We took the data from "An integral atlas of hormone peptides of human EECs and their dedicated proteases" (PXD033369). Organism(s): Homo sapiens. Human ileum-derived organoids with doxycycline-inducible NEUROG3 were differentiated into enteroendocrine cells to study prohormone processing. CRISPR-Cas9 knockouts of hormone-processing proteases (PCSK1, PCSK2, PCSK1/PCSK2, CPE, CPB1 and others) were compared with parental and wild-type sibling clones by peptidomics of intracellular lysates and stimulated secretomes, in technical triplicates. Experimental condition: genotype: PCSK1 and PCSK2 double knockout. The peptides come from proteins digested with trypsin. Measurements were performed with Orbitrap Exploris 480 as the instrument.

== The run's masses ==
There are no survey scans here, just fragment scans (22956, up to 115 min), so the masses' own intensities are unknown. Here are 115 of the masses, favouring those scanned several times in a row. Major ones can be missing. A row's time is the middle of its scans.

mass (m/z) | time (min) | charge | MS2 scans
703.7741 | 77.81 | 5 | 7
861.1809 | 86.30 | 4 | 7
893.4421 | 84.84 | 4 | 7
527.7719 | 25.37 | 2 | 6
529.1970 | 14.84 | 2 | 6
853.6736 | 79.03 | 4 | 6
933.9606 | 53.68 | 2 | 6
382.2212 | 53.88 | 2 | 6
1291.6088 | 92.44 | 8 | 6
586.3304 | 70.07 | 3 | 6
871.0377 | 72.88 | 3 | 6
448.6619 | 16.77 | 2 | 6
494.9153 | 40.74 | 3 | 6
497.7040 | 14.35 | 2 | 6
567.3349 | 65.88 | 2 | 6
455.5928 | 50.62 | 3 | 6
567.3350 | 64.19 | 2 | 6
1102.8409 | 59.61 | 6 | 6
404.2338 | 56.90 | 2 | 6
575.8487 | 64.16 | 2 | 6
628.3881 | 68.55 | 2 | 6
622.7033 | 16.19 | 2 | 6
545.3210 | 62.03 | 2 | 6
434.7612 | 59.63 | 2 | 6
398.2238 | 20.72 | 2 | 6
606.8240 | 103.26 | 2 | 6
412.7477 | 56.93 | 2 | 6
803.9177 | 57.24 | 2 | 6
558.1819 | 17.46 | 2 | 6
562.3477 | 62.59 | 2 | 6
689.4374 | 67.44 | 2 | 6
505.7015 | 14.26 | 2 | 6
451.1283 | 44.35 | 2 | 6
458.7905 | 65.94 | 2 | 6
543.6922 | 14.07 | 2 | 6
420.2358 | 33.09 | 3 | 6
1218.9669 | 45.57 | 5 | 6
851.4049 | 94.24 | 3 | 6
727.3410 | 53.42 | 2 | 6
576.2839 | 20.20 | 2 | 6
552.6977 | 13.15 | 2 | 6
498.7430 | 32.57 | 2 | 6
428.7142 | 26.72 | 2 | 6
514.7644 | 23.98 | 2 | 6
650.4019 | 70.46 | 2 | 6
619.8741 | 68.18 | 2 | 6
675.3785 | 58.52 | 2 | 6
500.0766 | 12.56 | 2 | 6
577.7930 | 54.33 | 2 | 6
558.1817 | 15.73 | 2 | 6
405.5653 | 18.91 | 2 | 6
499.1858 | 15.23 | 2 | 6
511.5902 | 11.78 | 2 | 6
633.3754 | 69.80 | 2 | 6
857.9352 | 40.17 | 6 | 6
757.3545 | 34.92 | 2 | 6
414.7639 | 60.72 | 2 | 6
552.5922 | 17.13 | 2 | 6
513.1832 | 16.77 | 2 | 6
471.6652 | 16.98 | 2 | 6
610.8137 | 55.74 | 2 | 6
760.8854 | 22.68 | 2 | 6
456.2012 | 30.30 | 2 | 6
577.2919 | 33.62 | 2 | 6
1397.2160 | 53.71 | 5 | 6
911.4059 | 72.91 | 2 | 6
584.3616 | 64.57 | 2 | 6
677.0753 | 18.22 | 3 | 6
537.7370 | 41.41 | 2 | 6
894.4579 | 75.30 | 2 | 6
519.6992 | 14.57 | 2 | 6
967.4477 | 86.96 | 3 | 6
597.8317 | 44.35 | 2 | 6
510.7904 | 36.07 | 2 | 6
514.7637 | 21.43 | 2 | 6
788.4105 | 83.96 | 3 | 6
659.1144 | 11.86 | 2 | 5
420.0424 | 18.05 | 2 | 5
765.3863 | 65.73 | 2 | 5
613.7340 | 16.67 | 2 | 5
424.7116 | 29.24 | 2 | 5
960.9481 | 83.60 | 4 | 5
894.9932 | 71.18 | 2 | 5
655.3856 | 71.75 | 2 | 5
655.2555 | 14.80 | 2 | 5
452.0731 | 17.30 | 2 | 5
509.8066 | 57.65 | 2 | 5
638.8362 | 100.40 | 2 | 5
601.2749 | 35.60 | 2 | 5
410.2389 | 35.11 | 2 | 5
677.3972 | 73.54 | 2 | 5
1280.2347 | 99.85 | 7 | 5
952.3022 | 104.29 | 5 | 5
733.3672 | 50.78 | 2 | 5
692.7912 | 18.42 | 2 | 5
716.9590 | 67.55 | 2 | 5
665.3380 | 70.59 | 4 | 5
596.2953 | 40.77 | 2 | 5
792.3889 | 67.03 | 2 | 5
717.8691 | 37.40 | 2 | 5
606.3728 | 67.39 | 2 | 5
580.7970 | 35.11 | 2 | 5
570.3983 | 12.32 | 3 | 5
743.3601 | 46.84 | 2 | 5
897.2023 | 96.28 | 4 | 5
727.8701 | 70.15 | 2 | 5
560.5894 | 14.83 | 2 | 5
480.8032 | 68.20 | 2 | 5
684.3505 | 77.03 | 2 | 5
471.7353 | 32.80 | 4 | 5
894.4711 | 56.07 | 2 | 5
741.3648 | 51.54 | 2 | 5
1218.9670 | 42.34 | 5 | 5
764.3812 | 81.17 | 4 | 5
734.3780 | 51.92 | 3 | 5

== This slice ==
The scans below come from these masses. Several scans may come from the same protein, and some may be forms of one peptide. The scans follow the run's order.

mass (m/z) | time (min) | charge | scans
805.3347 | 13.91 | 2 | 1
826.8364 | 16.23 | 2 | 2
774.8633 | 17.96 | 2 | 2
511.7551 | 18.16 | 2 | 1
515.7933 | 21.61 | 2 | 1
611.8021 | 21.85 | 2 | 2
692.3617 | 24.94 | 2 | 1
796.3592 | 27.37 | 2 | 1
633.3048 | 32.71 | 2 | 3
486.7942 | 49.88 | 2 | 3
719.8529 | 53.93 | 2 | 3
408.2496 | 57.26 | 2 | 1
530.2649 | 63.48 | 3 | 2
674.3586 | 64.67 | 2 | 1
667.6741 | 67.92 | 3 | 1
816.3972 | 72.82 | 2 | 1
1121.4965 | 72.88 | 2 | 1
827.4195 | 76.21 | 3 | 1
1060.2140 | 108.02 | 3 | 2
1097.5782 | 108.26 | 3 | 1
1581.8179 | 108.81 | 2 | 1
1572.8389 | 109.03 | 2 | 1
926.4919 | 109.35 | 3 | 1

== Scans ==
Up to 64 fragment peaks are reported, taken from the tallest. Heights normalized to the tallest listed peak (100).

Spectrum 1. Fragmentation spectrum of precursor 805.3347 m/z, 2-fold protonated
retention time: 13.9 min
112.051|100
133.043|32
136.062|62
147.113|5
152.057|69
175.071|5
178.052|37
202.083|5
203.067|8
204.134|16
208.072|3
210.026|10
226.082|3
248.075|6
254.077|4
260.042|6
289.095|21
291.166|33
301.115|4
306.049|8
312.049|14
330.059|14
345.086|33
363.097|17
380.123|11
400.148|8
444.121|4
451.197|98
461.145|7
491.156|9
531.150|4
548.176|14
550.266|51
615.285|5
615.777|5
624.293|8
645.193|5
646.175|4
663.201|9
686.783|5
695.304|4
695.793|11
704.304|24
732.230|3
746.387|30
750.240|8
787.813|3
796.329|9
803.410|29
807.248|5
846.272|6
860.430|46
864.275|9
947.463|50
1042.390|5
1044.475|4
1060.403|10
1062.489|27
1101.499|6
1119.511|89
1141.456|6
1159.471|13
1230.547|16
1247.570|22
What each peak is: 451.197 -> y(4), 1119.511 -> y(12), 550.266 -> y(5), 947.463 -> y(10), 860.430 -> y(9), 345.086 -> b(3)-18, 291.166 -> y(3), 133.043 -> immonium C(cam), 746.387 -> y(7), 803.410 -> y(8), 1062.489 -> y(11), 704.304 -> y(14)(2+), 1247.570 -> y(13), 289.095 -> internal C(cam)Q, 363.097 -> b(3), 204.134 -> y(2), 1230.547 -> y(13)-17, 548.176 -> b(5), 1159.471 -> b(12), 695.793 -> y(14)-17(2+), 1060.403 -> b(11), 491.156 -> b(4), 796.329 -> p-18(2+), 663.201 -> b(6), 864.275 -> b(9), 203.067 -> b(2), 624.293 -> y(13)(2+), 750.240 -> b(7), 461.145 -> internal C(cam)QGD, 1101.499 -> y(12)-18, 1141.456 -> b(12)-18, 846.272 -> b(9)-18, 615.285 -> y(13)-18(2+), 147.113 -> y(1), 202.083 -> internal SGG, 1042.390 -> b(11)-18, 175.071 -> a(2), 645.193 -> b(6)-18, 615.777 -> y(13)-17(2+), 531.150 -> b(5)-17, 646.175 -> b(6)-17, 301.115 -> internal QGD, 695.304 -> y(14)-18(2+), 1044.475 -> y(11)-18, 732.230 -> b(7)-18
ID: DSC(cam)QGDSGGPVVC(cam)SGK
Certainty: almost certain

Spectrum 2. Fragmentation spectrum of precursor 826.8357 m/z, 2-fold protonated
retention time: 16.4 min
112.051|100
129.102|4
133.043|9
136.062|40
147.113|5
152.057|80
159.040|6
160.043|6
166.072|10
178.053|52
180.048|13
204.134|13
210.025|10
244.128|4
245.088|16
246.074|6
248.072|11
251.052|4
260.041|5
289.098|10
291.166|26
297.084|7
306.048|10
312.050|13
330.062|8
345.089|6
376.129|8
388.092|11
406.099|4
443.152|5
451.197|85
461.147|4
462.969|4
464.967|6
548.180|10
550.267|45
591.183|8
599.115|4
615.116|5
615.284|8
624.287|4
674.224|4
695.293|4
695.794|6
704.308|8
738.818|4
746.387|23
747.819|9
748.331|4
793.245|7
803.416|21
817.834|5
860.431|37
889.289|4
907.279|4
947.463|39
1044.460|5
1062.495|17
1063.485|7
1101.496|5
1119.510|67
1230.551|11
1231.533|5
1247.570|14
Compared with scan 1, the neutral mass is about 43.00 Da heavier. Recurring here: that scan's y(8), y(9), y(10), y(11), y(12), y(13), y(13)(2+) and y(14)(2+). Shifted by that mass: scan 1's b(2) to 246.074, b(3) to 406.099, b(5) to 591.183, b(7) to 793.245, b(9) to 907.279.
What each peak is: 451.197 -> y(4), 1119.510 -> y(12), 550.267 -> y(5), 947.463 -> y(10), 860.431 -> y(9), 291.166 -> y(3), 746.387 -> y(7), 803.416 -> y(8), 1062.495 -> y(11), 1247.570 -> y(13), 204.134 -> y(2), 248.072 -> internal SC(cam), 1230.551 -> y(13)-17, 388.092 -> b(3)-18, 289.098 -> internal C(cam)Q, 133.043 -> immonium C(cam), 747.819 -> y(15)(2+), 591.183 -> b(5), 376.129 -> internal SC(cam)Q, 704.308 -> y(14)(2+), 615.284 -> y(13)-18(2+), 793.245 -> b(7), 159.040 -> b(1), 246.074 -> b(2), 695.794 -> y(14)-17(2+), 817.834 -> p-18(2+), 147.113 -> y(1), 1101.496 -> y(12)-18, 406.099 -> b(3), 129.102 -> y(1)-18, 907.279 -> b(9), 624.287 -> y(13)(2+), 461.147 -> internal C(cam)QGD, 738.818 -> y(15)-18(2+), 695.293 -> y(14)-18(2+)
ID: (carb)-DSC(cam)QGDSGGPVVC(cam)SGK
Certainty: more likely than not

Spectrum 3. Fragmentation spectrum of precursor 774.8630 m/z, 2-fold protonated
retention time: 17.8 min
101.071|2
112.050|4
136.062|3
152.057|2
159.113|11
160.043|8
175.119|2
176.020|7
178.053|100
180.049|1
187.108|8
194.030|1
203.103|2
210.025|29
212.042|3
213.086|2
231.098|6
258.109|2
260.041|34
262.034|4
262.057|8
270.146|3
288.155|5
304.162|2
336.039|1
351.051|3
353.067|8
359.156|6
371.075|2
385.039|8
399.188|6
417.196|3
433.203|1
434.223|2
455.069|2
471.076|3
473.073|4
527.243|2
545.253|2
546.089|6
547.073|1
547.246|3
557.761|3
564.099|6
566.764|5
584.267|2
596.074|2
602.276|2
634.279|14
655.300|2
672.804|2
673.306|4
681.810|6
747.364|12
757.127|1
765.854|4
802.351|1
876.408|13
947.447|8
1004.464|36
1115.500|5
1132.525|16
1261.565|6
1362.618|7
What each peak is: 1004.464 -> y(9), 1132.525 -> y(10), 634.279 -> y(5), 876.408 -> y(7), 747.364 -> y(6), 159.113 -> a(2), 187.108 -> b(2), 947.447 -> y(8), 1362.618 -> y(12), 231.098 -> internal TE, 359.156 -> internal TEQ, 399.188 -> b(4)-18, 1261.565 -> y(11), 681.810 -> y(12)(2+), 288.155 -> b(3), 566.764 -> y(10)(2+), 1115.500 -> y(10)-17, 673.306 -> b(7), 765.854 -> p-18(2+), 547.246 -> y(4), 417.196 -> b(4), 557.761 -> y(10)-18(2+), 270.146 -> b(3)-18, 304.162 -> y(2), 203.103 -> internal TE-28, 545.253 -> b(5), 175.119 -> y(1), 527.243 -> b(5)-18, 213.086 -> internal TE-18, 584.267 -> b(6)-18, 602.276 -> b(6), 655.300 -> b(7)-18, 258.109 -> internal EQ, 101.071 -> immonium Q, 672.804 -> y(12)-18(2+), 433.203 -> y(3), 802.351 -> b(8)
ID: SVTEQGAELSNEER
Certainty: almost certain

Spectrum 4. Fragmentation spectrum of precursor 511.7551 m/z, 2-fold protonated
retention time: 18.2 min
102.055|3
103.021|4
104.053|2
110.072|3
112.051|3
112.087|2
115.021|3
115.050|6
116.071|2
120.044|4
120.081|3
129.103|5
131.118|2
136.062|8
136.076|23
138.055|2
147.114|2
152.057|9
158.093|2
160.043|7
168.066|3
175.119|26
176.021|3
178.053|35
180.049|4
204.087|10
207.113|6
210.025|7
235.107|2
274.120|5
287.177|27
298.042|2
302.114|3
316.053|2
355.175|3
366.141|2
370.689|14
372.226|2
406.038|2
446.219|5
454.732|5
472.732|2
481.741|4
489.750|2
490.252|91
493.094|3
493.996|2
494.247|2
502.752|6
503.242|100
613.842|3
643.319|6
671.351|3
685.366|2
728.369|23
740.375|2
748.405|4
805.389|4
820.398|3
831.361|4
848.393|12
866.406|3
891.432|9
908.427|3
What each peak is: none made
ID: no reliable match

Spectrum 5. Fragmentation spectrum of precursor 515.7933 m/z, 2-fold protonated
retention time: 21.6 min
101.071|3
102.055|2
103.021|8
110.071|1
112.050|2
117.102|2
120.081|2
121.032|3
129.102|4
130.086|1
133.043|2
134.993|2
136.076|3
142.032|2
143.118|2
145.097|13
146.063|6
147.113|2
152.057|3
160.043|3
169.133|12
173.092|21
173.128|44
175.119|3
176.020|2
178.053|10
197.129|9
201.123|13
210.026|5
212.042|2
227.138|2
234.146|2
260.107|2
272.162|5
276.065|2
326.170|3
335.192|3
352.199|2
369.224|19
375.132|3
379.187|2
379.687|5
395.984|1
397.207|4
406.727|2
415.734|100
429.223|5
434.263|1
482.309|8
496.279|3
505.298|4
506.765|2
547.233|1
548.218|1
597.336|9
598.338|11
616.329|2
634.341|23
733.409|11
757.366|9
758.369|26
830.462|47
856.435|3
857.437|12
What each peak is: 415.734 -> y(8)(2+), 830.462 -> y(8), 173.128 -> a(2), 634.341 -> y(6), 201.123 -> b(2), 169.133 -> internal VP-28, 733.409 -> y(7), 197.129 -> internal VP, 129.102 -> y(1)-18, 505.298 -> y(5), 397.207 -> internal PVEA, 335.192 -> y(3), 326.170 -> internal PVE, 496.279 -> internal PVEAV, 102.055 -> immonium E, 147.113 -> y(1), 234.146 -> y(2), 616.329 -> y(6)-18, 406.727 -> y(8)-18(2+), 434.263 -> y(4), 130.086 -> y(1)-17
ID: TVPVEAVTSK
Certainty: almost certain
Another precursor seems to contribute: TAVC(cam)DIPPR, 2+, precursor 514.76. Ions: 173.092 -> b(2), 175.119 -> y(1), 272.162 -> b(3), 369.224 -> y(3), 482.309 -> y(4), 597.336 -> y(5), 757.366 -> y(6), 856.435 -> y(7)

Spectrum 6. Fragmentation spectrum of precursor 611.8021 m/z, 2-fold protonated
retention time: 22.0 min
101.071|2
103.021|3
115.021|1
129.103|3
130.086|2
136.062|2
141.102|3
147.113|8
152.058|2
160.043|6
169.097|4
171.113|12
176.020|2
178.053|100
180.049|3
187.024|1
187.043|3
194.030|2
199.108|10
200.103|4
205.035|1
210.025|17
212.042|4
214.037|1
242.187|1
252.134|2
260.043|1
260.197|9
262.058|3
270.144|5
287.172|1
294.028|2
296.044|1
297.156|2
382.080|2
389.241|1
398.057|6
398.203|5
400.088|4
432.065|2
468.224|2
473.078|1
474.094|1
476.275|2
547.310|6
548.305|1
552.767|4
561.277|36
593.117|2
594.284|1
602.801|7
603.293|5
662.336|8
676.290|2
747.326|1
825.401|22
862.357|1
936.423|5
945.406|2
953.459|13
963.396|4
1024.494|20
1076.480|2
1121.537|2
What each peak is: 825.401 -> y(7), 1024.494 -> y(9), 953.459 -> y(8), 171.113 -> a(2), 199.108 -> b(2), 260.197 -> y(2), 662.336 -> y(6), 147.113 -> y(1), 602.801 -> p-18(2+), 547.310 -> y(5), 270.144 -> b(3), 398.203 -> b(4), 603.293 -> p-17(2+), 936.423 -> y(8)-17, 200.103 -> internal AQ, 552.767 -> y(10)-17(2+), 963.396 -> b(9), 169.097 -> internal PA, 129.103 -> y(1)-18, 141.102 -> internal PA-28, 297.156 -> internal PAQ, 945.406 -> b(9)-18, 130.086 -> y(1)-17, 252.134 -> b(3)-18, 676.290 -> b(6), 476.275 -> y(4), 1121.537 -> y(10), 468.224 -> y(8)-18(2+), 1076.480 -> b(10), 101.071 -> immonium Q, 747.326 -> b(7), 242.187 -> y(2)-18, 389.241 -> y(3)
ID: TPAQYDASELK
Certainty: almost certain

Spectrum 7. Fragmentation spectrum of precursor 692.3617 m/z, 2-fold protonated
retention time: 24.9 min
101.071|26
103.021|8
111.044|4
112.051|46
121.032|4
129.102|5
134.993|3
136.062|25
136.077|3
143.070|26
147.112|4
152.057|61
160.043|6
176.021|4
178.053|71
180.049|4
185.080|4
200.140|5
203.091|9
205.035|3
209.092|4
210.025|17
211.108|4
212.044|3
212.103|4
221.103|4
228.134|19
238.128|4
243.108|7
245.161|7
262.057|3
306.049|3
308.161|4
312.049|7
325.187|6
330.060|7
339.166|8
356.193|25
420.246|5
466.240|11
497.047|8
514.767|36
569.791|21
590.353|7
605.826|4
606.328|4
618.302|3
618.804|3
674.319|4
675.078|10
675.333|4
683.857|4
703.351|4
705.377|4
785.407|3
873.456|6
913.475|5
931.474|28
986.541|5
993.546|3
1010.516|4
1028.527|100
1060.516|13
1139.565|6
What each peak is: 1028.527 -> y(10), 514.767 -> y(10)(2+), 931.474 -> y(9), 101.071 -> immonium Q, 356.193 -> b(3), 569.791 -> y(11)-18(2+), 228.134 -> b(2), 466.240 -> y(9)(2+), 339.166 -> b(3)-17, 590.353 -> y(6), 1139.565 -> y(11)-17, 200.140 -> a(2), 129.102 -> y(1)-18, 420.246 -> y(4), 1010.516 -> y(10)-18, 211.108 -> b(2)-17, 147.112 -> y(1), 705.377 -> y(7)
ID: LNQPPEDGISSVK
Certainty: almost certain

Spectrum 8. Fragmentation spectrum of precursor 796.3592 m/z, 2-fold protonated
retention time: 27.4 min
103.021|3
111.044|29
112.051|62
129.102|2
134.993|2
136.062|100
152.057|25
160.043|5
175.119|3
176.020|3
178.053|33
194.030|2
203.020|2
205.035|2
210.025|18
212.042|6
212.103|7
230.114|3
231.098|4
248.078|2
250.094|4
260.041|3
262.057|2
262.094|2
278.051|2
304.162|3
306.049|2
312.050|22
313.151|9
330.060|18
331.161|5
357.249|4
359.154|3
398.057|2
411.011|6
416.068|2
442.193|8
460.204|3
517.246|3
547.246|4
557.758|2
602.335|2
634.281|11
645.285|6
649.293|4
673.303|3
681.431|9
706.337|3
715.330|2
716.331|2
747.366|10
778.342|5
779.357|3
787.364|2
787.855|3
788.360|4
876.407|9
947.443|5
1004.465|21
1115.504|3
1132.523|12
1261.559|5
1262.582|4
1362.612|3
Compared with scan 3, this peptide measures about 42.99 Da heavier. Shared peaks include that scan's y(5), y(6), y(7), y(8), y(9), y(10), y(11) and y(12).
What each peak is: 1004.465 -> y(9), 1132.523 -> y(10), 634.281 -> y(5), 747.366 -> y(6), 313.151 -> b(3)-18, 876.407 -> y(7), 442.193 -> b(4)-18, 212.103 -> b(2)-18, 645.285 -> b(6), 947.443 -> y(8), 331.161 -> b(3), 1261.559 -> y(11), 788.360 -> p-17(2+) 13C, 547.246 -> y(4), 1362.612 -> y(12), 1115.504 -> y(10)-17, 230.114 -> b(2), 175.119 -> y(1), 359.154 -> internal TEQ, 460.204 -> b(4), 787.855 -> p-17(2+), 304.162 -> y(2), 673.303 -> y(12)-17(2+), 787.364 -> p-18(2+), 557.758 -> y(10)-18(2+)
ID: (carb)-SVTEQGAELSNEER
Certainty: highly likely

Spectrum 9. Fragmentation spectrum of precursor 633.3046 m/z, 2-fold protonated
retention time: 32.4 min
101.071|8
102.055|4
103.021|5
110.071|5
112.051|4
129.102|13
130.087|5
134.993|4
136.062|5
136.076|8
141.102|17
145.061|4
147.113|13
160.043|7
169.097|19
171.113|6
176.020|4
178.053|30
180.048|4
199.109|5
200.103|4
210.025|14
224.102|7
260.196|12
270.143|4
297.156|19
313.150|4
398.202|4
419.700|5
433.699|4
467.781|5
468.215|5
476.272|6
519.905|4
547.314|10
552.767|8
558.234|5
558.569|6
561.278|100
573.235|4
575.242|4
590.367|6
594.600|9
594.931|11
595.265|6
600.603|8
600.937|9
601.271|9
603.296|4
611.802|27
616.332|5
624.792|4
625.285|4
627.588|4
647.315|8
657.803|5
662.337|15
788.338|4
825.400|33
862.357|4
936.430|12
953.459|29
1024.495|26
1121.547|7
Compared with scan 6, this peptide measures about 43.01 Da heavier. Shared peaks include that scan's y(2), y(4), y(5), y(6), y(7), y(8), y(9) and y(10). Moved by the same mass: scan 6's b(3) to 313.150.
What each peak is: 561.278 -> y(10)(2+), 825.400 -> y(7), 953.459 -> y(8), 1024.495 -> y(9), 297.156 -> internal PAQ, 169.097 -> internal PA, 141.102 -> internal PA-28, 662.337 -> y(6), 147.113 -> y(1), 129.102 -> y(1)-18, 260.196 -> y(2), 936.430 -> y(8)-17, 547.314 -> y(5), 552.767 -> y(10)-17(2+), 136.076 -> immonium Y, 101.071 -> immonium Q, 1121.547 -> y(10), 224.102 -> b(2)-18, 476.272 -> y(4), 130.087 -> y(1)-17, 575.242 -> internal PAQYD, 145.061 -> b(1), 624.792 -> p-17(2+), 102.055 -> immonium E, 200.103 -> internal AQ, 313.150 -> b(3)
ID: (carb)-TPAQYDASELK
Certainty: highly likely

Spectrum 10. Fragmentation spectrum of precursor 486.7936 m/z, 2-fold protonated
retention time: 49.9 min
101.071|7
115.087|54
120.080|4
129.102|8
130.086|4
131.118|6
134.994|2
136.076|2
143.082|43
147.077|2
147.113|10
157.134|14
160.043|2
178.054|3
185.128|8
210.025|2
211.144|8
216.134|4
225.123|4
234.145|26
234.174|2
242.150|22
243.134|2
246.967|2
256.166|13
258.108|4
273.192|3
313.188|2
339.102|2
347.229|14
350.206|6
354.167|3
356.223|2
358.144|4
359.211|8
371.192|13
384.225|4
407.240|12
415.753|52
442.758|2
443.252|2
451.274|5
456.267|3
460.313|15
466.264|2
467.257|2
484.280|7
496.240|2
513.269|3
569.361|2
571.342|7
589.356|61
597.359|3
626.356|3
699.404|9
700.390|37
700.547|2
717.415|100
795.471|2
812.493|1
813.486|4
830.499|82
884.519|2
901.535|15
What each peak is: 717.415 -> y(6), 830.499 -> y(7), 589.356 -> y(5), 115.087 -> a(2), 415.753 -> y(7)(2+), 143.082 -> b(2), 700.390 -> y(6)-17, 234.145 -> y(2), 242.150 -> internal LQ, 901.535 -> y(8), 460.313 -> y(4), 157.134 -> internal AL-28, 347.229 -> y(3), 371.192 -> internal LQE, 256.166 -> b(3), 407.240 -> y(7)-17(2+), 147.113 -> y(1), 699.404 -> y(6)-18, 185.128 -> internal AL, 359.211 -> y(6)(2+), 129.102 -> y(1)-18, 101.071 -> immonium Q, 484.280 -> internal LQEL, 571.342 -> y(5)-18, 350.206 -> y(6)-18(2+), 451.274 -> y(8)(2+), 225.123 -> internal EL-18, 258.108 -> internal QE, 216.134 -> y(2)-18, 130.086 -> y(1)-17, 384.225 -> b(4), 513.269 -> b(5), 626.356 -> b(6), 243.134 -> internal EL, 313.188 -> internal ALQ, 496.240 -> b(5)-17, 443.252 -> internal ELLS, 442.758 -> y(8)-17(2+), 812.493 -> y(7)-18
ID: AALQELLSK
Certainty: almost certain

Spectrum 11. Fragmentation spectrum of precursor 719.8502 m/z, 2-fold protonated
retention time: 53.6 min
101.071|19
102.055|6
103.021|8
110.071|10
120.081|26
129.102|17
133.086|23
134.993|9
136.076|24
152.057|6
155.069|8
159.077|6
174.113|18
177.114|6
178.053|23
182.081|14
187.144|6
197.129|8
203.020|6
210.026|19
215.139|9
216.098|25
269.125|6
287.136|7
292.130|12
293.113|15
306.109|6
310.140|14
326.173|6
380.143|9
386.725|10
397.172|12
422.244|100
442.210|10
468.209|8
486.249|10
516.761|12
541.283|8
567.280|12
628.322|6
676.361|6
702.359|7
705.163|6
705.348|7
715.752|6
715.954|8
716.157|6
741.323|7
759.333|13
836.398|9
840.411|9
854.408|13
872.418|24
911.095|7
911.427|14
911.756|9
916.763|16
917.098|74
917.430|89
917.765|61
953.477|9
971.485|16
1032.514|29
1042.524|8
What each peak is: 872.418 -> b(8), 136.076 -> immonium Y, 101.071 -> immonium Q, 971.485 -> b(9), 293.113 -> y(2)-17, 911.427 -> y(8), 182.081 -> y(1), 310.140 -> y(2), 759.333 -> b(7), 854.408 -> b(8)-18, 292.130 -> y(2)-18, 397.172 -> y(3), 567.280 -> y(5), 442.210 -> internal PC(cam)AL, 953.477 -> b(9)-18, 380.143 -> y(3)-17, 215.139 -> b(2), 541.283 -> internal PC(cam)ALV, 197.129 -> b(2)-18, 468.209 -> y(4), 1042.524 -> b(10), 741.323 -> b(7)-18, 287.136 -> internal ASQ, 326.173 -> b(3)-18, 102.055 -> immonium E, 269.125 -> internal ASQ-18, 187.144 -> a(2)
ID: LTESPC(cam)ALVASQY
Certainty: almost certain

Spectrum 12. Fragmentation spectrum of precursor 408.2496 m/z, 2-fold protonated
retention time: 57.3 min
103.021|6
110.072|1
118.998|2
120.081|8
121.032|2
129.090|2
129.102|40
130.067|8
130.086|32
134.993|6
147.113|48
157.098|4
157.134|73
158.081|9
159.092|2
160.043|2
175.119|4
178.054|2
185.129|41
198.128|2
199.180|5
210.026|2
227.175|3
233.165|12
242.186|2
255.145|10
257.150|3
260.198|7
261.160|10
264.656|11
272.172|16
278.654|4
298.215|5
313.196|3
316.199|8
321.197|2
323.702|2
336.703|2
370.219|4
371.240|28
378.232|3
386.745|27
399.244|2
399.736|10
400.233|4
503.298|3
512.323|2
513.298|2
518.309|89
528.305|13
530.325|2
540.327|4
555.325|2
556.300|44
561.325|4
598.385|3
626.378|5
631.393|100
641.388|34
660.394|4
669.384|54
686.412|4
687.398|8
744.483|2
What each peak is: none made
ID: no peptide assigned

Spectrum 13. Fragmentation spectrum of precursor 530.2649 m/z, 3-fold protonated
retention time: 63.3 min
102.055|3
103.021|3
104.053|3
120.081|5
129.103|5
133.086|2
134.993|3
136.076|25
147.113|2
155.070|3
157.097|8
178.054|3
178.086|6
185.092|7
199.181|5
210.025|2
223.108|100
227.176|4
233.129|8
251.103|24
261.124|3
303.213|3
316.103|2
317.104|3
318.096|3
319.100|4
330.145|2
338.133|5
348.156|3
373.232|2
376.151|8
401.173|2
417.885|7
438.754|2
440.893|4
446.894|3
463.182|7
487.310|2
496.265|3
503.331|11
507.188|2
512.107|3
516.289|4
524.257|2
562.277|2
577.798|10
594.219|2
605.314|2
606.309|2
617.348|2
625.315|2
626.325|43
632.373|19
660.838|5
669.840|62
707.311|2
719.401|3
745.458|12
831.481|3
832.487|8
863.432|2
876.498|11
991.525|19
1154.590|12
What each peak is: 223.108 -> a(2), 669.840 -> y(11)(2+), 626.325 -> y(10)(2+), 136.076 -> immonium Y, 251.103 -> b(2), 991.525 -> y(8), 632.373 -> y(5), 745.458 -> y(6), 1154.590 -> y(9), 503.331 -> y(4), 876.498 -> y(7), 577.798 -> y(9)(2+), 157.097 -> internal SP-28, 376.151 -> internal PYD, 233.129 -> internal PY-28, 417.885 -> y(10)(3+), 185.092 -> internal SP, 463.182 -> internal SPYD, 660.838 -> y(11)-18(2+), 129.103 -> y(1)-18, 338.133 -> b(3), 104.053 -> immonium M, 261.124 -> internal PY, 496.265 -> y(8)(2+), 446.894 -> y(11)(3+), 102.055 -> immonium E, 348.156 -> internal YSP, 303.213 -> y(2), 507.188 -> internal PYDM, 147.113 -> y(1), 438.754 -> y(7)(2+), 373.232 -> y(6)(2+), 330.145 -> internal YSP-18, 524.257 -> p-18(3+)
ID: SYSPYDMLESIRK
Certainty: almost certain

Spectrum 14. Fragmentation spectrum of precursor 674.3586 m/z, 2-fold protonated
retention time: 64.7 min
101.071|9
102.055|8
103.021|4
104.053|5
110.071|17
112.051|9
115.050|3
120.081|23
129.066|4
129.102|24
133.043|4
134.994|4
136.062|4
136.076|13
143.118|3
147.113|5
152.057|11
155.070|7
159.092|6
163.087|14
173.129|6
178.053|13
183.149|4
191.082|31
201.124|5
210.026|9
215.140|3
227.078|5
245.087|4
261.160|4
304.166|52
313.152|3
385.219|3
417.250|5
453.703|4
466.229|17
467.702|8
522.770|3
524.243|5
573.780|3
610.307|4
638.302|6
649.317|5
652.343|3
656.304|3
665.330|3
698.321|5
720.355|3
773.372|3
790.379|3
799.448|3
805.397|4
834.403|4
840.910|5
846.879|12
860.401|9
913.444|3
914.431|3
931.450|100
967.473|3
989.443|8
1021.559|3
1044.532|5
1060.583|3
What each peak is: 931.450 -> y(9), 304.166 -> b(2), 191.082 -> b(1), 129.102 -> y(1)-18, 120.081 -> immonium F, 466.229 -> y(9)(2+), 163.087 -> a(1), 101.071 -> immonium Q, 102.055 -> immonium E, 417.250 -> b(3), 147.113 -> y(1), 649.317 -> y(6), 1044.532 -> y(10), 834.403 -> y(8), 720.355 -> y(7), 913.444 -> y(9)-18, 522.770 -> y(10)(2+), 914.431 -> y(9)-17
ID: (carb)-FLIPNASQAESK
Certainty: highly likely

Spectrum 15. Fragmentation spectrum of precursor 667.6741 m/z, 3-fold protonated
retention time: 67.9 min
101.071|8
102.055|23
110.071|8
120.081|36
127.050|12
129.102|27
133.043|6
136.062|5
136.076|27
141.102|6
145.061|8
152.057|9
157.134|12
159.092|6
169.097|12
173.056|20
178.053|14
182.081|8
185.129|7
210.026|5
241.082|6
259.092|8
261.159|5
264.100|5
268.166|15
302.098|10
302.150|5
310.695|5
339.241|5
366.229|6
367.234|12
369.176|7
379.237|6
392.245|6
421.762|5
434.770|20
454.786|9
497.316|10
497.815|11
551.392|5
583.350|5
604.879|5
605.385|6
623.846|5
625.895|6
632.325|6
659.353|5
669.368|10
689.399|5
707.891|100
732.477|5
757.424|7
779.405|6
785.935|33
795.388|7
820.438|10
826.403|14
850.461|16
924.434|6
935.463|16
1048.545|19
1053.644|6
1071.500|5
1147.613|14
What each peak is: 707.891 -> y(13)(2+), 785.935 -> y(15)(2+), 129.102 -> y(1)-18, 102.055 -> immonium E, 173.056 -> b(2), 1048.545 -> y(9), 935.463 -> y(8), 850.461 -> y(16)(2+), 268.166 -> internal VPA, 1147.613 -> y(10), 367.234 -> internal VPAV, 820.438 -> y(7), 302.098 -> b(3), 145.061 -> a(2), 757.424 -> y(14)(2+), 689.399 -> y(6), 623.846 -> y(11)(2+)
ID: GDEEGVPAVVIDMSGLREK
Certainty: almost certain

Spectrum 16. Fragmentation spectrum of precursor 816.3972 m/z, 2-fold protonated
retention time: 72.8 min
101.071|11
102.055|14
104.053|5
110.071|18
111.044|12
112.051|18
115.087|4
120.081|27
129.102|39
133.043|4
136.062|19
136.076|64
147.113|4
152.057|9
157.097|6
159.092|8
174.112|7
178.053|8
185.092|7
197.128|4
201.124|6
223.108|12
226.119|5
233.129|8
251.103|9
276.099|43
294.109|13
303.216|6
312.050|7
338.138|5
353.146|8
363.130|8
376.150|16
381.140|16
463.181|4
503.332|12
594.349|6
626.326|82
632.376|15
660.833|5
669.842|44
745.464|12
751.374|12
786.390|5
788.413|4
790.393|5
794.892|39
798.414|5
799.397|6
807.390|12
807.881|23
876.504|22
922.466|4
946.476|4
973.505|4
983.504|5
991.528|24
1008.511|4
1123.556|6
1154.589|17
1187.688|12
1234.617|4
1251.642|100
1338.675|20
Compared with scan 13, the neutral mass is about 43.01 Da heavier. Recurring here: scan 13's y(4), y(5), y(6), y(7), y(8), y(9), y(10)(2+) and y(11)(2+). Moved by the same mass: that scan's b(2) to 294.109, b(3) to 381.140.
What each peak is: 1251.642 -> y(10), 626.326 -> y(10)(2+), 136.076 -> immonium Y, 669.842 -> y(11)(2+), 276.099 -> b(2)-18, 129.102 -> y(1)-18, 991.528 -> y(8), 807.881 -> p-17(2+), 876.504 -> y(7), 1338.675 -> y(11), 1154.589 -> y(9), 381.140 -> b(3), 376.150 -> internal PYD, 632.376 -> y(5), 102.055 -> immonium E, 294.109 -> b(2), 807.390 -> p-18(2+), 745.464 -> y(6), 503.332 -> y(4), 223.108 -> internal YS-28, 751.374 -> y(12)(2+), 251.103 -> internal YS, 363.130 -> b(3)-18, 353.146 -> a(3), 185.092 -> internal SP, 303.216 -> y(2), 201.124 -> internal SI, 157.097 -> internal SP-28, 660.833 -> y(11)-18(2+), 104.053 -> immonium M, 463.181 -> internal SPYD, 973.505 -> y(8)-18, 147.113 -> y(1), 1234.617 -> y(10)-17
ID: (carb)-SYSPYDMLESIRK
Certainty: highly likely

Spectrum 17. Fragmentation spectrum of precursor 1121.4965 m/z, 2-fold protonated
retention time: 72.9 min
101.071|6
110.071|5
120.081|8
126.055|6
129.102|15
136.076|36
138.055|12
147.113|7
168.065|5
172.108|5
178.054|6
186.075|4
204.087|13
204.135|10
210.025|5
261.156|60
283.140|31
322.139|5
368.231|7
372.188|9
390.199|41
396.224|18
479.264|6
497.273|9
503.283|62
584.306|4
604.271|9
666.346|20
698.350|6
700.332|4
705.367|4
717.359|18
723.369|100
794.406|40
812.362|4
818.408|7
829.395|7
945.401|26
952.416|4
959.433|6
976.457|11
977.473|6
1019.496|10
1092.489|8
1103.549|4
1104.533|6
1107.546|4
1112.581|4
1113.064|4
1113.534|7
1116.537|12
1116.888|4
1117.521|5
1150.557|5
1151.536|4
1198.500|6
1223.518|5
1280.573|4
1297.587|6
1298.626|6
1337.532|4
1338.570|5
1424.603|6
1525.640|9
What each peak is: 723.369 -> y(7), 503.283 -> y(5), 261.156 -> y(3), 390.199 -> y(4), 794.406 -> y(8), 136.076 -> immonium Y, 283.140 -> internal PGQ, 945.401 -> y(9), 666.346 -> y(6), 396.224 -> internal PGQI, 717.359 -> b(7), 129.102 -> y(1)-18, 204.135 -> y(2), 604.271 -> b(6), 1525.640 -> y(14), 372.188 -> y(4)-18, 497.273 -> internal PGQIT, 120.081 -> immonium F, 147.113 -> y(1), 818.408 -> b(8), 1297.587 -> b(12), 1424.603 -> y(13), 101.071 -> immonium Q, 1223.518 -> y(11), 322.139 -> b(3), 584.306 -> internal PGQITS, 952.416 -> y(18)-17(2+), 700.332 -> b(7)-17, 705.367 -> y(7)-18, 1280.573 -> b(12)-17
ID: SAYPGQITSNMFC(triox)AGYLEGGK
Certainty: highly likely

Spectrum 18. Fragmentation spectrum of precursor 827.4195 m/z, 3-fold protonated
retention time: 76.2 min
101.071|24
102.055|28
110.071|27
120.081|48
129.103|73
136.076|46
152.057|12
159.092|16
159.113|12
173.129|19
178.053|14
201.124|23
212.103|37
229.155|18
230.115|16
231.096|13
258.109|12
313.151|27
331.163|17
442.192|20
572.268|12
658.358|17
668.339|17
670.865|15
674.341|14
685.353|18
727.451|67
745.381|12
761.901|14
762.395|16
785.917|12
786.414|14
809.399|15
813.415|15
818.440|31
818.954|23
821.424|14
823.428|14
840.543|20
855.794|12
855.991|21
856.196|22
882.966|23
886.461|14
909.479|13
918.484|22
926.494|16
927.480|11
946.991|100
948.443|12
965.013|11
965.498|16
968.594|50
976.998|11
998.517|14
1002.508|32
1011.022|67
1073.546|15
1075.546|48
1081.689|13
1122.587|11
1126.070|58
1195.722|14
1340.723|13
What each peak is: 946.991 -> y(17)(2+), 129.103 -> y(1)-18, 1011.022 -> y(18)(2+), 1126.070 -> y(20)(2+), 1075.546 -> y(19)(2+), 136.076 -> immonium Y, 212.103 -> b(2)-18, 1002.508 -> y(18)-17(2+), 818.440 -> y(14)(2+), 102.055 -> immonium E, 313.151 -> b(3)-18, 101.071 -> immonium Q, 882.966 -> y(15)(2+), 918.484 -> y(16)(2+), 442.192 -> b(4)-18, 331.163 -> b(3), 230.115 -> b(2), 761.901 -> y(13)(2+), 909.479 -> y(16)-18(2+), 258.109 -> internal GAE
ID: (carb)-SVTEQGAELSNEERNLLSVAYK
Certainty: less likely

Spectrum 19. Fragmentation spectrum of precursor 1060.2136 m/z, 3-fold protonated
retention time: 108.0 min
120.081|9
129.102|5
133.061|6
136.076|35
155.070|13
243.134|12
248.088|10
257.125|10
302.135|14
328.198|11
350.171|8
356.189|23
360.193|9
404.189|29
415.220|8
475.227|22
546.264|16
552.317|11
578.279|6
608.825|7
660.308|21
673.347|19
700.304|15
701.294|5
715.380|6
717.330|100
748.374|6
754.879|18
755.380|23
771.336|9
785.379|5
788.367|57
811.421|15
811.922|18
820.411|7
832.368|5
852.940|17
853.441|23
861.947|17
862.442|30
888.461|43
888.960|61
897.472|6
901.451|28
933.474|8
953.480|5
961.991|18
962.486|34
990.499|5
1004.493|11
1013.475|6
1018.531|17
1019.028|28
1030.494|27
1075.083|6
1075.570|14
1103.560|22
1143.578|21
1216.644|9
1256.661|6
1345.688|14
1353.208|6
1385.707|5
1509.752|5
What each peak is: 717.330 -> y(7), 788.367 -> y(8), 136.076 -> immonium Y, 404.189 -> y(3), 901.451 -> y(9), 1030.494 -> y(10), 1103.560 -> b(12), 475.227 -> y(4), 660.308 -> y(6), 1143.578 -> y(11), 546.264 -> y(5), 700.304 -> y(7)-17, 1075.570 -> a(12), 1345.688 -> b(14), 302.135 -> internal TAE, 243.134 -> internal LE, 1004.493 -> b(11), 552.317 -> b(7), 257.125 -> internal NAA, 248.088 -> y(2), 1216.644 -> b(13), 771.336 -> y(8)-17, 360.193 -> internal PVY, 415.220 -> internal LTAE, 1256.661 -> y(12), 1013.475 -> y(10)-17, 133.061 -> y(1), 715.380 -> b(8), 129.102 -> a(2), 1385.707 -> y(13)
ID: VGAGAPVYM(ox)AAVLEYLTAEILELAGNAARDN
Certainty: almost certain

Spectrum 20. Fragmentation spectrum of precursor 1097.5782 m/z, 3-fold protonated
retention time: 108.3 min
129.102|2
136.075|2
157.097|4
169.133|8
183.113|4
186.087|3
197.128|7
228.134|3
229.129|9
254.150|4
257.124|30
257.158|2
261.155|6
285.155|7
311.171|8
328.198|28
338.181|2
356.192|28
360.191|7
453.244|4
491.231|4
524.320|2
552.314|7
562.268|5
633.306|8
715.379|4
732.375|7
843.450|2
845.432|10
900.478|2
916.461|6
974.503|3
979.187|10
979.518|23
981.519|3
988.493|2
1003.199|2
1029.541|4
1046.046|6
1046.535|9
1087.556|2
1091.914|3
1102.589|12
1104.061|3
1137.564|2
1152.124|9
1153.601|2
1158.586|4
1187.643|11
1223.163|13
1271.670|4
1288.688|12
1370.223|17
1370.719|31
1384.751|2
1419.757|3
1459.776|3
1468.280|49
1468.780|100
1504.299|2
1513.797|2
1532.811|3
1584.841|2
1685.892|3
What each peak is: 1468.780 -> y(27)(2+) 13C, 1468.280 -> y(27)(2+), 1370.719 -> y(25)(2+) 13C, 257.124 -> internal NAA, 328.198 -> a(5), 356.192 -> b(5), 1370.223 -> y(25)(2+), 1223.163 -> y(23)(2+), 1102.589 -> y(20)(2+), 1288.688 -> y(24)(2+), 1187.643 -> y(22)(2+), 845.432 -> y(8), 1152.124 -> y(21)(2+), 633.306 -> internal PVYMAA, 169.133 -> internal PV-28, 197.128 -> internal PV, 552.314 -> b(7), 360.191 -> internal PVY, 285.155 -> b(4), 916.461 -> y(9), 261.155 -> y(2), 1046.046 -> y(19)(2+), 562.268 -> internal PVYMA, 1271.670 -> y(12), 715.379 -> b(8), 1029.541 -> y(10), 1158.586 -> y(11), 157.097 -> b(2), 453.244 -> b(6), 491.231 -> internal PVYM, 1419.757 -> y(26)(2+), 981.519 -> y(18)(2+), 186.087 -> internal NA, 1685.892 -> y(16), 1091.914 -> p-17(3+), 228.134 -> b(3), 1459.776 -> y(27)-17(2+), 1384.751 -> y(13), 524.320 -> a(7), 988.493 -> b(11), 1513.797 -> y(14), 136.075 -> immonium Y, 1584.841 -> y(15), 843.450 -> y(16)(2+), 1087.556 -> b(12), 129.102 -> a(2), 338.181 -> b(5)-18
ID: VGAGAPVYMAAVLEYLTAEILELAGNAARDNK
Certainty: almost certain

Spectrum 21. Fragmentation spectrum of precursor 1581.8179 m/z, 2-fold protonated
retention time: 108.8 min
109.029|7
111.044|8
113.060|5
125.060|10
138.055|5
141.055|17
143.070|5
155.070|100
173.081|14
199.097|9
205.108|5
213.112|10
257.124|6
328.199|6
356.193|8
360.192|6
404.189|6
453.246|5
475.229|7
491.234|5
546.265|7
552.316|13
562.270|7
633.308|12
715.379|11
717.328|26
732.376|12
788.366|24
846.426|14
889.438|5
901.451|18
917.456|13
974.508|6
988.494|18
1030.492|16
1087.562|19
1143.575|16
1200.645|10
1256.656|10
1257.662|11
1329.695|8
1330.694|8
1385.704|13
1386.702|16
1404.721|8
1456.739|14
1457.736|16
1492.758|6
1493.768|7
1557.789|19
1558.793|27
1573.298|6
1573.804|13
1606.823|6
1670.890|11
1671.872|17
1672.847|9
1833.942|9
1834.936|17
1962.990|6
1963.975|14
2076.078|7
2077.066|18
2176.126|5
Compared with scan 19, this peptide measures about 16.00 Da lighter. Recurring here: scan 19's y(5), y(7), y(8), y(9), y(10), y(11), y(12) and y(13). Moved by the same mass: scan 19's b(11) to 988.494, b(12) to 1087.562, b(13) to 1200.645, b(14) to 1329.695.
What each peak is: 1558.793 -> y(15) 13C, 717.328 -> y(7), 788.366 -> y(8), 1087.562 -> b(12), 1557.789 -> y(15), 988.494 -> b(11), 2077.066 -> y(19) 13C, 901.451 -> y(9), 1834.936 -> y(17) 13C, 1143.575 -> y(11), 1386.702 -> y(13) 13C, 1457.736 -> y(14) 13C, 1030.492 -> y(10), 1456.739 -> y(14), 846.426 -> b(9), 917.456 -> b(10), 1385.704 -> y(13), 1573.804 -> p-17(2+) 13C, 552.316 -> b(7), 633.308 -> internal PVYMAA, 1257.662 -> y(12) 13C, 715.379 -> b(8), 1256.656 -> y(12), 1200.645 -> b(13), 1833.942 -> y(17), 356.193 -> b(5), 1330.694 -> b(14) 13C, 1329.695 -> b(14), 2076.078 -> y(19), 546.265 -> y(5), 562.270 -> internal PVYMA, 1493.768 -> b(15) 13C, 475.229 -> y(4), 1962.990 -> y(18), 360.192 -> internal PVY, 257.124 -> internal NAA, 328.199 -> a(5), 1573.298 -> p-17(2+), 1492.758 -> b(15), 404.189 -> y(3), 491.234 -> internal PVYM, 453.246 -> b(6)
ID: VGAGAPVYMAAVLEYLTAEILELAGNAARDN
Certainty: almost certain

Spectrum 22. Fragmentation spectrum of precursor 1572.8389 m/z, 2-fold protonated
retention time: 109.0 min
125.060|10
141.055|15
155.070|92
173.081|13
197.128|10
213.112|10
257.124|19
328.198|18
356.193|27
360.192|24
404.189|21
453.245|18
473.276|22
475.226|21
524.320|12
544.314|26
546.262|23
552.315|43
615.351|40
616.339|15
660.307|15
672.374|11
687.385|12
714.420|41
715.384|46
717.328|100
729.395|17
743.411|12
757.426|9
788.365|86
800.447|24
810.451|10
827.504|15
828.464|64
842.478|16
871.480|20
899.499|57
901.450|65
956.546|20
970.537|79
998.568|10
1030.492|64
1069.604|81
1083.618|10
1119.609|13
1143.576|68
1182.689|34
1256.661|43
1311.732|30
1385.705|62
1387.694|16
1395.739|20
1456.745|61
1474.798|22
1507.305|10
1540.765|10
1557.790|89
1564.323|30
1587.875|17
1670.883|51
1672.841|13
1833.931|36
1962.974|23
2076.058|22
What each peak is: 717.328 -> y(7), 1557.790 -> y(15), 788.365 -> y(8), 1069.604 -> b(12), 970.537 -> b(11), 1143.576 -> y(11), 901.450 -> y(9), 828.464 -> b(9), 1030.492 -> y(10), 1385.705 -> y(13), 1456.745 -> y(14), 899.499 -> b(10), 1670.883 -> y(16), 715.384 -> b(8), 552.315 -> b(7), 1256.661 -> y(12), 615.351 -> internal PVYLAA, 1833.931 -> y(17), 1182.689 -> b(13), 1564.323 -> p-17(2+), 1311.732 -> b(14), 356.193 -> b(5), 544.314 -> internal PVYLA, 360.192 -> internal PVY, 1962.974 -> y(18), 546.262 -> y(5), 1474.798 -> b(15), 473.276 -> internal PVYL, 2076.058 -> y(19), 475.226 -> y(4), 404.189 -> y(3), 257.124 -> internal NAA, 328.198 -> a(5), 453.245 -> b(6), 1587.875 -> b(16), 660.307 -> y(6), 687.385 -> a(8), 524.320 -> a(7), 197.128 -> internal PV, 810.451 -> b(9)-18, 1540.765 -> y(15)-17
ID: VGAGAPVYLAAVLEYLTAEILELAGNAARDN
Certainty: almost certain

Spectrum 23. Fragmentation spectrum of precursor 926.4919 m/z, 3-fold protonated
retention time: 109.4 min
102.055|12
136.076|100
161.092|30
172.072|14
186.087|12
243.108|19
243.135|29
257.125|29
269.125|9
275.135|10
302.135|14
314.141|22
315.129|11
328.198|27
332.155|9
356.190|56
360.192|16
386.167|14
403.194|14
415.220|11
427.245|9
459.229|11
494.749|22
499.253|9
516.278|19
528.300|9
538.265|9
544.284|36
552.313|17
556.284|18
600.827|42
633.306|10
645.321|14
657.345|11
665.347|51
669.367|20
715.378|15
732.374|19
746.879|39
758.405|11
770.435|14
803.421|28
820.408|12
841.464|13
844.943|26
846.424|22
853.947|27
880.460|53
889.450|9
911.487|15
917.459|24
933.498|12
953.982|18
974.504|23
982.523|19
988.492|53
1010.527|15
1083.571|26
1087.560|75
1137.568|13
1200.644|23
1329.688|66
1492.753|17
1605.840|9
Compared with scan 21, this peptide measures about 385.17 Da lighter. Recurring here: scan 21's b(8), b(9), b(10), b(11), b(12), b(13), b(14) and b(15). Moved by the same mass: that scan's y(5) to 161.092 (y(2) here), y(7) to 332.155 (y(4) here), y(8) to 403.194 (y(5) here), y(9) to 516.278 (y(6) here), y(10) to 645.321 (y(7) here).
What each peak is: 136.076 -> immonium Y, 1087.560 -> b(12), 1329.688 -> b(14), 356.190 -> b(5), 988.492 -> b(11), 161.092 -> y(2), 243.135 -> internal LE, 257.125 -> y(3)-18, 328.198 -> a(5), 917.459 -> b(10), 1200.644 -> b(13), 846.424 -> b(9), 243.108 -> internal AGN, 982.523 -> y(10)-18, 516.278 -> y(6), 1492.753 -> b(15), 552.313 -> b(7), 360.192 -> internal PVY, 715.378 -> b(8), 645.321 -> y(7), 386.167 -> y(5)-17, 172.072 -> internal GN, 302.135 -> internal TAE, 403.194 -> y(5), 186.087 -> internal NA, 102.055 -> immonium E, 315.129 -> y(4)-17, 758.405 -> y(8), 415.220 -> internal LTAE, 633.306 -> internal PVYMAA, 275.135 -> y(3), 1605.840 -> b(16), 332.155 -> y(4), 499.253 -> y(6)-17
ID: VGAGAPVYMAAVLEYLTAEILELAGNAA
Certainty: almost certain

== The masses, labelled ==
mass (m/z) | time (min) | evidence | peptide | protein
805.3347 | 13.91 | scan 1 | DSC(cam)QGDSGGPVVC(cam)SGK | PRSS1 of Bos taurus, a contaminant
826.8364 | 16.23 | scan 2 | (carb)-DSC(cam)QGDSGGPVVC(cam)SGK (uncertain) | PRSS1 of Bos taurus, a contaminant, if the peptide is right
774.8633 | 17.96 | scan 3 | SVTEQGAELSNEER | YWHAZ
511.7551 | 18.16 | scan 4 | unassigned | -
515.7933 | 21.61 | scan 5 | TVPVEAVTSK | CTTN
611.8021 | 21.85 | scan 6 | TPAQYDASELK | ANXA2 (or a close relative)
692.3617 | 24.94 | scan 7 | LNQPPEDGISSVK | BUB3
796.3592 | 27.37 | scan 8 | (carb)-SVTEQGAELSNEER | YWHAZ
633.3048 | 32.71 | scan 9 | (carb)-TPAQYDASELK | ANXA2 (or a close relative)
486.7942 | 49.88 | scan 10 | AALQELLSK | RPS25
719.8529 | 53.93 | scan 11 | LTESPC(cam)ALVASQY | HSP90B1
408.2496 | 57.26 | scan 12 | unassigned | -
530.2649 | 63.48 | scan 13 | SYSPYDMLESIRK | ANXA2 (or a close relative)
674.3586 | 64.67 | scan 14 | (carb)-FLIPNASQAESK | YWHAZ
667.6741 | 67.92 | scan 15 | GDEEGVPAVVIDMSGLREK | LCP1
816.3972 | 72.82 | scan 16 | (carb)-SYSPYDMLESIRK | ANXA2 (or a close relative)
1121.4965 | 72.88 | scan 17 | SAYPGQITSNMFC(triox)AGYLEGGK | PRSS1 of Bos taurus, a contaminant
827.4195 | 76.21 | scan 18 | (carb)-SVTEQGAELSNEERNLLSVAYK (only a guess) | YWHAZ, if the peptide is right
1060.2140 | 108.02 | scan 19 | VGAGAPVYM(ox)AAVLEYLTAEILELAGNAARDN | H2AC18 (or a close relative)
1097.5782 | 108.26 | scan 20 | VGAGAPVYMAAVLEYLTAEILELAGNAARDNK | H2AC18 (or a close relative)
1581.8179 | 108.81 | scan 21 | VGAGAPVYMAAVLEYLTAEILELAGNAARDN | H2AC18 (or a close relative)
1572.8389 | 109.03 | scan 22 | VGAGAPVYLAAVLEYLTAEILELAGNAARDN | H2AX (or a close relative)
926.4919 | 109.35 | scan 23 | VGAGAPVYMAAVLEYLTAEILELAGNAA | H2AC18 (or a close relative)

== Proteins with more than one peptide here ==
- Scans 1 and 17: 2 peptides of Serine protease 1 (PRSS1, P00760, Bos taurus), a common contaminant. These scans cover residues 173-209 of its 246 residues. Scan 2 may belong here too.
- Scans 3, 8 and 14: 2 peptides of 14-3-3 protein zeta/delta (YWHAZ, P63104). These scans cover residues 28-41 and 104-115 of its 245 residues. Scan 18 may belong here too.
- Scans 6, 9, 13 and 16: 2 peptides of Annexin A2 (ANXA2, P07355). These scans cover residues 105-115 and 234-246 of its 339 residues. Each could also come from a close relative.
- Scans 19, 20, 21 and 23: 3 peptides of Histone H2A type 2-A (H2AC18, Q6FI13). These scans cover residues 44-75 of its 130 residues. Each could also come from a close relative.